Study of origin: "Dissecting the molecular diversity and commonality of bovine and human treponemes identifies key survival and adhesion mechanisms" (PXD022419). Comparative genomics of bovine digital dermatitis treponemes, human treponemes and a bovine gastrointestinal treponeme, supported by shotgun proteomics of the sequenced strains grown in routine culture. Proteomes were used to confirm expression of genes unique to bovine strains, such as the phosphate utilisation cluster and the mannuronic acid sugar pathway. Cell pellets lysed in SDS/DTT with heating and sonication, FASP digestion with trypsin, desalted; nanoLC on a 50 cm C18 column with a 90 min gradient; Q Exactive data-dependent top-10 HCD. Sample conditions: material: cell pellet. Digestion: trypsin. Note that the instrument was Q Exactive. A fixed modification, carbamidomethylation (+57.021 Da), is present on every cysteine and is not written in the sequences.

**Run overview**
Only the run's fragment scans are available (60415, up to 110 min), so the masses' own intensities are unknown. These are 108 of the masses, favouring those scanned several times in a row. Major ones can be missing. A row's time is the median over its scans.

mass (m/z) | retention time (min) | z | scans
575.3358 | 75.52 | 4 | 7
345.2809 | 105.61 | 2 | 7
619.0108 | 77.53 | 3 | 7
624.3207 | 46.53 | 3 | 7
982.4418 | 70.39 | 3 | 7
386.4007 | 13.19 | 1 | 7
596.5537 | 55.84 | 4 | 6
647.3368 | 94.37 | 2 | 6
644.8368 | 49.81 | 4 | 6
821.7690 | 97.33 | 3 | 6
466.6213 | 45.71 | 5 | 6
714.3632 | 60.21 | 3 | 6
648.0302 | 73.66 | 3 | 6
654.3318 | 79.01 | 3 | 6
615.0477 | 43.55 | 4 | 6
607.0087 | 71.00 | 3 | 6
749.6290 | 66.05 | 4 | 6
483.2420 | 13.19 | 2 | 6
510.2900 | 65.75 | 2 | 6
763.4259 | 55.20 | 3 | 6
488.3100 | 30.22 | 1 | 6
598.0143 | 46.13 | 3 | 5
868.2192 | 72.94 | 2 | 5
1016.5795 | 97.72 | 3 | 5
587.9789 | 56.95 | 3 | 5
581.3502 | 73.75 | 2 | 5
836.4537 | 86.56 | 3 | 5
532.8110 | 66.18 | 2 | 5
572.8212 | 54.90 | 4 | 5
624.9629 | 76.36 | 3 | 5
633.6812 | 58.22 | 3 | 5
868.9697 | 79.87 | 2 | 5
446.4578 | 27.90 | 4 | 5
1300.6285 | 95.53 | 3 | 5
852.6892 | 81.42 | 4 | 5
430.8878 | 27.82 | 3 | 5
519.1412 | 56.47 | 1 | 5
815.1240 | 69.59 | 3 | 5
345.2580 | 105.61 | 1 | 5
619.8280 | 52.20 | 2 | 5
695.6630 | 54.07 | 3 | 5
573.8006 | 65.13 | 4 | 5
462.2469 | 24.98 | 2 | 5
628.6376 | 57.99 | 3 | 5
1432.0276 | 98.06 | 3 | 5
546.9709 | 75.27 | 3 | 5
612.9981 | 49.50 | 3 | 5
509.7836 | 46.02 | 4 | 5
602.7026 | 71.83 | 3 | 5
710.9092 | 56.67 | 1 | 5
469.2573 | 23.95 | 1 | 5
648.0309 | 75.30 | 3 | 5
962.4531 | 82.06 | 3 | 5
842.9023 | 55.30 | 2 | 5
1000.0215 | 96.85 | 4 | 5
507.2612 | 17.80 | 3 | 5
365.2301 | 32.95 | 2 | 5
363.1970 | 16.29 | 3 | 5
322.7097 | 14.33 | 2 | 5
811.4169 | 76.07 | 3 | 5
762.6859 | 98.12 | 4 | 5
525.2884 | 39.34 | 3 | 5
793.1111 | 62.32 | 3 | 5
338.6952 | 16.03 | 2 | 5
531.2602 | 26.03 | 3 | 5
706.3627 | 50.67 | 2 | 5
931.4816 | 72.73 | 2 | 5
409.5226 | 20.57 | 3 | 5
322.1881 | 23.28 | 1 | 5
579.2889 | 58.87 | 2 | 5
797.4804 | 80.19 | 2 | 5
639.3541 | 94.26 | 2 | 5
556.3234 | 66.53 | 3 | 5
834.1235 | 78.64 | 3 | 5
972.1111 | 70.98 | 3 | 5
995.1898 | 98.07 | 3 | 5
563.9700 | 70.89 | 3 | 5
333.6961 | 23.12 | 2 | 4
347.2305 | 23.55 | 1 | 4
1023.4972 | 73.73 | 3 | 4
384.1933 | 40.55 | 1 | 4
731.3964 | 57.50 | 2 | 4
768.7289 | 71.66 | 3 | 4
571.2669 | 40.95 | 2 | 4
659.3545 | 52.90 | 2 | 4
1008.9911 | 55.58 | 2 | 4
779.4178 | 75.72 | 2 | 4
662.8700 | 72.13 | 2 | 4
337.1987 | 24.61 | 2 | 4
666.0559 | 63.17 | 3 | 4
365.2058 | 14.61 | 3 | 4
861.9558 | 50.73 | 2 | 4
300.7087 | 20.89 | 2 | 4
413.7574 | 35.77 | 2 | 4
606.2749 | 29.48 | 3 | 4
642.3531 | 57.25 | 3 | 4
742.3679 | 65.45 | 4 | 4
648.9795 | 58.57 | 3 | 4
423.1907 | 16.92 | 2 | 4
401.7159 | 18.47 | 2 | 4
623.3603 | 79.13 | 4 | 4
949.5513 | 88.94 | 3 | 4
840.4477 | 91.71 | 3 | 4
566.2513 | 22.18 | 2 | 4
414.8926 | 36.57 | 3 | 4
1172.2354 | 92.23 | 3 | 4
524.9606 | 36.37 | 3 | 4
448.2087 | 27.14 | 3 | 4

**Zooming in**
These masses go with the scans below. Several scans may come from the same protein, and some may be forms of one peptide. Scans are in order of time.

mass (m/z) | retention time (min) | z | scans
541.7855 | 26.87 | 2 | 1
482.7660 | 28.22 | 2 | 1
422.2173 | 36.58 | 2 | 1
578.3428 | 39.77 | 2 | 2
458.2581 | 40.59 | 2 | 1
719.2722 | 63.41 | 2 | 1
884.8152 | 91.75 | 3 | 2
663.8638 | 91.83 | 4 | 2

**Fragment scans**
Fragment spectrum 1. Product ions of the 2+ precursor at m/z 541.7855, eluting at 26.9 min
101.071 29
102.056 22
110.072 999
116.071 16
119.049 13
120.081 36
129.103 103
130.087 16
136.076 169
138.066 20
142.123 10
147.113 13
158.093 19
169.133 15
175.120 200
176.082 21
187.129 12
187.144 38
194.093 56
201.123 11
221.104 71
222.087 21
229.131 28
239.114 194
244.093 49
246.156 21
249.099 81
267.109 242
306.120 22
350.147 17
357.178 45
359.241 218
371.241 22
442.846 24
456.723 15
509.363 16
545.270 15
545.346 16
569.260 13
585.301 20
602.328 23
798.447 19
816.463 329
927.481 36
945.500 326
ID: HETIQDIAR
Conf.: firm
Marked peaks: immonium H = 110.072; y7 = 816.463; y8 = 945.500; b2 = 267.109; y3 = 359.241; y1 = 175.120; a2 = 239.114; b2-H2O = 249.099; internal QD = 244.093; internal IQD = 357.178; immonium Q = 101.071; y2-NH3 = 229.131; y5 = 602.328; immonium E = 102.056; y2 = 246.156; y5-NH3 = 585.301; y1-NH3 = 158.093; y7-H2O = 798.447; b3-H2O = 350.147

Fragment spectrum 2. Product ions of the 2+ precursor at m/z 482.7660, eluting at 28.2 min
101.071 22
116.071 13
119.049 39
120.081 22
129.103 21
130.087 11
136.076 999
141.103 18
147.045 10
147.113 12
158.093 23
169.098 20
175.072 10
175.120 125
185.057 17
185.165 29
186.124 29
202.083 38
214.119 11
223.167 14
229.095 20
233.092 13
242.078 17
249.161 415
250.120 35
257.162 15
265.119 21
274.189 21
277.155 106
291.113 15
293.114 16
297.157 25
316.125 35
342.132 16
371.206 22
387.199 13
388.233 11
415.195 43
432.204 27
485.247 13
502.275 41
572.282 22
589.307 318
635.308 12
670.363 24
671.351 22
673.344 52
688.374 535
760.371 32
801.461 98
ID: YLVSNNVR
Conf.: firm
Marked peaks: immonium Y = 136.076; y6 = 688.374; a2 = 249.161; y5 = 589.307; y1 = 175.120; b2 = 277.155; y7 = 801.461; internal VSNN = 415.195; y4 = 502.275; internal SN = 202.083; internal SNN = 316.125; internal NV-CO = 186.124; y6-H2O = 670.363; y1-NH3 = 158.093; y5-NH3 = 572.282; y3-NH3 = 371.206; y6-NH3 = 671.351; y2 = 274.189; internal NN = 229.095; y2-NH3 = 257.162; y4-NH3 = 485.247; internal NV = 214.119; y3 = 388.233

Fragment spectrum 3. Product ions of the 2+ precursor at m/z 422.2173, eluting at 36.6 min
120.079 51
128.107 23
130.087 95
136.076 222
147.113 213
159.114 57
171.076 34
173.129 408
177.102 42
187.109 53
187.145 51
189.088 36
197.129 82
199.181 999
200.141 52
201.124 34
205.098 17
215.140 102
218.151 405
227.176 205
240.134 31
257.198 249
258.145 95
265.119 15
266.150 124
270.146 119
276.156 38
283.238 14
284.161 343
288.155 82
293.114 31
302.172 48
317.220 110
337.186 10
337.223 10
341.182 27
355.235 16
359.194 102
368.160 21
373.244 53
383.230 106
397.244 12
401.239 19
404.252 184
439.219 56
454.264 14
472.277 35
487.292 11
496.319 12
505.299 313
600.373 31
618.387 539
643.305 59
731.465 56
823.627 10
ID: SLGFYEK
Conf.: good
Marked peaks: a2 = 173.129; immonium Y = 136.076; y1 = 147.113; y1-NH3 = 130.087; b3 = 258.145; y5 = 643.305; y3 = 439.219; immonium F = 120.079; y2 = 276.156; b2 = 201.124; b3-H2O = 240.134; internal GFY = 368.160

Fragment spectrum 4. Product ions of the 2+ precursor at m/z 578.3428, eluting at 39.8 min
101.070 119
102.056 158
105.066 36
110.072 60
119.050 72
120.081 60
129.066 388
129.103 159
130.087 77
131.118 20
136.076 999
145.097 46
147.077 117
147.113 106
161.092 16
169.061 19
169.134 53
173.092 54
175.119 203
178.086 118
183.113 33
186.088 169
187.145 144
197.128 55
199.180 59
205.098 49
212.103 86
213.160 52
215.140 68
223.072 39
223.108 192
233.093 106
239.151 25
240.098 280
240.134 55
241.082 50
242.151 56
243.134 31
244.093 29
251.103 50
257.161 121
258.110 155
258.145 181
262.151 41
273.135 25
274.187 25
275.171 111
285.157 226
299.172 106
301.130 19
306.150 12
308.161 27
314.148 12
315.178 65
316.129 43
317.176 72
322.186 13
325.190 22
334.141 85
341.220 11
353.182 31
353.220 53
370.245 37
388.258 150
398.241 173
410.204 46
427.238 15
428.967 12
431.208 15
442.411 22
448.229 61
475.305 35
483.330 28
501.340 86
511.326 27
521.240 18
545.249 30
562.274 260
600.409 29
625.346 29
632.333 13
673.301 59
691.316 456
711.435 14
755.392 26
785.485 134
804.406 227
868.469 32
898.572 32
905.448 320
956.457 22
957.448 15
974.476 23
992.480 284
ID: EQIGQVIIQK
Conf.: firm
Marked peaks: b2-H2O = 240.098; y2-NH3 = 258.145; y1-H2O = 129.103; a1 = 102.056; b2 = 258.110; y3 = 388.258; y7 = 785.485; y2-H2O = 257.161; immonium Q = 101.070; y2 = 275.171; y1 = 147.113; y4 = 501.340; y1-NH3 = 130.087; b2-NH3 = 241.082; b4-H2O = 410.204; y3-H2O = 370.245; y8 = 898.572; b3-H2O = 353.182; y5 = 600.409; y4-H2O = 483.330; y6-NH3 = 711.435
Probably mixed in: YSTIENWSR (2+, m/z 578.28): y1 = 175.119; b2 = 251.103; y2 = 262.151; y3 = 448.229; y4 = 562.274; y5 = 691.316; y6 = 804.406; y7 = 905.448; y8 = 992.480

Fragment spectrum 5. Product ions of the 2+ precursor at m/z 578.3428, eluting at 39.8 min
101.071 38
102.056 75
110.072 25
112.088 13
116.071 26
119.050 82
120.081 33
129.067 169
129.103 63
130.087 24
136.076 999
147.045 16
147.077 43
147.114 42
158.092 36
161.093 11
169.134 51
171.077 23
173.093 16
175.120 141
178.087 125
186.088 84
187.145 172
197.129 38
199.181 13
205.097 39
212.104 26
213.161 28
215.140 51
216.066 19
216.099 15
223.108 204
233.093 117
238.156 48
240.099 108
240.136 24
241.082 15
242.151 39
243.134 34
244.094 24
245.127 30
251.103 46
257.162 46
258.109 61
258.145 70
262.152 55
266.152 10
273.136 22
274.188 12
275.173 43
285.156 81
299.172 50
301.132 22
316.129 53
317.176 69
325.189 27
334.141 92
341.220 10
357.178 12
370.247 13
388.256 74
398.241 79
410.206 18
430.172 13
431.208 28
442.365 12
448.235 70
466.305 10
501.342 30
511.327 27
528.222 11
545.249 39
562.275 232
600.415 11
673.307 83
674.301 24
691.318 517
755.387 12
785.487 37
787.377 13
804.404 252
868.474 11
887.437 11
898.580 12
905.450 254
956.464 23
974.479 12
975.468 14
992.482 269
The same precursor as scan 4 and at about the same time. The peaks in common include scan 4's b2, y1, y2, y3, y4, y5, y7 and y8.
ID: EQIGQVIIQK
Conf.: good
Marked peaks: b2-H2O = 240.099; a1 = 102.056; y3 = 388.256; y2-NH3 = 258.145; y1-H2O = 129.103; b2 = 258.109; y2-H2O = 257.162; y2 = 275.173; y1 = 147.114; immonium Q = 101.071; y7 = 785.487; y4 = 501.342; y1-NH3 = 130.087; b4-H2O = 410.206; b2-NH3 = 241.082; y3-H2O = 370.247; y8 = 898.580; y5 = 600.415
Probably mixed in: YSTIENWSR (2+, m/z 578.28): y1 = 175.120; b2 = 251.103; y2 = 262.152; y3 = 448.235; y4 = 562.275; y5 = 691.318; y6 = 804.404; y7 = 905.450; y8 = 992.482

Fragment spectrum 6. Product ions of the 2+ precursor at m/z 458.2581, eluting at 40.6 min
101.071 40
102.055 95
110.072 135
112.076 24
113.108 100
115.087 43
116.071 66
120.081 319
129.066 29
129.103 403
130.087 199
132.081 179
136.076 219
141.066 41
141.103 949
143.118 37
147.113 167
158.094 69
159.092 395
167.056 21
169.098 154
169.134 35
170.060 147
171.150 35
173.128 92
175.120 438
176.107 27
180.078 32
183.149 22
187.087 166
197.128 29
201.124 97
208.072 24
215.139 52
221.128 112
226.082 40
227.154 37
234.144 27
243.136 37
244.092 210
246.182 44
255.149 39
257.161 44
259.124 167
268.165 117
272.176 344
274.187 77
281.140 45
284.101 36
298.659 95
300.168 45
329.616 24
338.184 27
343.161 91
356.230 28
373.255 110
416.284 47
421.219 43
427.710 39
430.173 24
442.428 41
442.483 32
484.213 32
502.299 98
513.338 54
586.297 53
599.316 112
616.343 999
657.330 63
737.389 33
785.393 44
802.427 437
ID: LWNEVVR
Conf.: firm
Marked peaks: y5 = 616.343; y1 = 175.120; y6 = 802.427; immonium W = 159.092; a2 = 272.176; y5-NH3 = 599.316; y3 = 373.255; y4 = 502.299; immonium E = 102.055; internal NEV = 343.161; y2 = 274.187; y1-NH3 = 158.094; b2 = 300.168; y2-NH3 = 257.161; y6-NH3 = 785.393; y4-NH3(2+) = 243.136; y3-NH3 = 356.230; internal WNE = 430.173

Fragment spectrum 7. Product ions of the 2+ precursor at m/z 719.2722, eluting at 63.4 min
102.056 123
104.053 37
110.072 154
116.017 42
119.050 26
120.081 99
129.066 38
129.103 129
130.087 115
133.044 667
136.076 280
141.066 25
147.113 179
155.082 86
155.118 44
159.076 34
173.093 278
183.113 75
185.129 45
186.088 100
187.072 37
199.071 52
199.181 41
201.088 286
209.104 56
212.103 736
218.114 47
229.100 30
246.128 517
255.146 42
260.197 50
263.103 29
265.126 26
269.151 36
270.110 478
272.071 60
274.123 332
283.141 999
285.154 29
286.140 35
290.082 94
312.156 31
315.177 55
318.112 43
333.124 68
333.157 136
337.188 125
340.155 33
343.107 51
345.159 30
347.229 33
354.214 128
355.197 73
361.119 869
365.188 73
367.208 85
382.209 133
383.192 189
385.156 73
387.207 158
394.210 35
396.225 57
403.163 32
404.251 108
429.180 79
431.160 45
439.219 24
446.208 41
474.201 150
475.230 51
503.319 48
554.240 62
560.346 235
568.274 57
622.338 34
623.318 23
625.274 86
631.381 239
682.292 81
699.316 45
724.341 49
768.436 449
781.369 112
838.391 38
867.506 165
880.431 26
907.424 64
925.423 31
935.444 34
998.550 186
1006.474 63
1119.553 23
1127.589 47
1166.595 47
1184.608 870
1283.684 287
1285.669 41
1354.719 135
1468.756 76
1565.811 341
ID: YCDEYYTYNF
Conf.: tentative
Marked peaks: immonium C(cam) = 133.044; immonium Y = 136.076; immonium E = 102.056; immonium F = 120.081; y2-NH3 = 263.103
Probably mixed in: AECLLPNAVGEMVHAGVGSIK (3+, m/z 718.04): y1 = 147.113; b2 = 201.088; y2 = 260.197; y3 = 347.229; b3 = 361.119; y4 = 404.251; b4 = 474.201; y5 = 503.319; y7 = 631.381; y8 = 768.436; y9 = 867.506; y10 = 998.550; y11 = 1127.589; y12 = 1184.608; y13 = 1283.684; y14 = 1354.719; y15 = 1468.756; y16 = 1565.811

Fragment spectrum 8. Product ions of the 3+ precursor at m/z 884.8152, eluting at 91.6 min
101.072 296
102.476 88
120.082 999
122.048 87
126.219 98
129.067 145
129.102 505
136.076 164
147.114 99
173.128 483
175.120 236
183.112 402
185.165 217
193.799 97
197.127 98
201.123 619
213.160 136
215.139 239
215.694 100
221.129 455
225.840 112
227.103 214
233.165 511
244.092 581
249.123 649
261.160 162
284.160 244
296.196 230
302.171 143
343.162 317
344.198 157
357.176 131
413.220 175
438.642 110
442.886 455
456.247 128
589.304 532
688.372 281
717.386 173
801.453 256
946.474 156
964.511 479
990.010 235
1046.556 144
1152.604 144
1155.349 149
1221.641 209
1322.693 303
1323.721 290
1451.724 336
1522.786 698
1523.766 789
Compared with scan 2, this peptide measures about 1687.91 Da heavier. The peaks in common include scan 2's y1, y5, y6 and y7.
ID: ISLTFIVDQIAETEKYLVSNNVR
Conf.: good
Marked peaks: immonium F = 120.082; y13 = 1522.786; internal TF = 249.123; b2 = 201.123; internal DQ = 244.092; y5 = 589.304; internal FI-CO = 233.165; a2 = 173.128; y8 = 964.511; internal TF-CO = 221.129; b2-H2O = 183.112; y12 = 1451.724; internal VDQ = 343.162; y11 = 1322.693; immonium Q = 101.072; y6 = 688.372; y7 = 801.453; internal SLT-H2O = 284.160; internal LT = 215.139; y1 = 175.120; b3-H2O = 296.196; internal IV-CO = 185.165; y10 = 1221.641; y12-H2O(2+) = 717.386; immonium Y = 136.076; internal FI = 261.160; internal SLT = 302.171; internal IV = 213.160; internal DQI = 357.176; internal LT-H2O = 197.127

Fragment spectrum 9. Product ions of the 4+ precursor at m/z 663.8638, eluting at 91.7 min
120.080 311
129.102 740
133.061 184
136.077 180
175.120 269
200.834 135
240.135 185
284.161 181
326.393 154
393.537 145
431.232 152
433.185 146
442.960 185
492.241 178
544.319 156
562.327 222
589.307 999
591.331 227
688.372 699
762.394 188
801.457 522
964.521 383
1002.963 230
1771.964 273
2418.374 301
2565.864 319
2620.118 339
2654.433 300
The same neutral mass as scan 8, in a different charge state and at about the same time. Recurring here: scan 8's y1, y5, y6, y7 and y8.
ID: ISLTFIVDQIAETEKYLVSNNVR
Conf.: good
Marked peaks: y5 = 589.307; y6 = 688.372; y7 = 801.457; y8 = 964.521; immonium F = 120.080; y1 = 175.120; b5 = 562.327; immonium Y = 136.077; b5-H2O = 544.319

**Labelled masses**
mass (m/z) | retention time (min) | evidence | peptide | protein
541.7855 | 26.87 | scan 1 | HETIQDIAR | 4Fe4S-binding SPASM domain-containing protein (A0A0B7GTH2)
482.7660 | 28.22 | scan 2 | YLVSNNVR | Glyoxalase family protein (A0A0B7GVR9)
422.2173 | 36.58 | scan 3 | SLGFYEK | Glyoxalase family protein (A0A0B7GVR9)
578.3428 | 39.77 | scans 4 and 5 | EQIGQVIIQK | 4Fe4S-binding SPASM domain-containing protein (A0A0B7GTH2)
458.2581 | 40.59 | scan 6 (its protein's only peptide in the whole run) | LWNEVVR | flgF (rests on one peptide)
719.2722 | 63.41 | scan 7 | YCDEYYTYNF (uncertain) | 4Fe4S-binding SPASM domain-containing protein (A0A0B7GTH2), if the peptide is right
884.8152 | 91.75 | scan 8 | ISLTFIVDQIAETEKYLVSNNVR | Glyoxalase family protein (A0A0B7GVR9)
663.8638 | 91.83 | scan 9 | ISLTFIVDQIAETEKYLVSNNVR | Glyoxalase family protein (A0A0B7GVR9)

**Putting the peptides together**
- Scans 1, 4 and 5: 2 peptides of 4Fe4S-binding SPASM domain-containing protein (TPHV1_230021, A0A0B7GTH2, Treponema phagedenis). These scans cover residues 323-331 and 414-423 of its 517 residues. Scan 7 may belong here too.
- Scans 2, 3, 8 and 9: 3 peptides of Glyoxalase family protein (FUT82_05250, A0A0B7GVR9, Treponema phagedenis). These scans cover residues 16-22 and 68-90 of its 120 residues.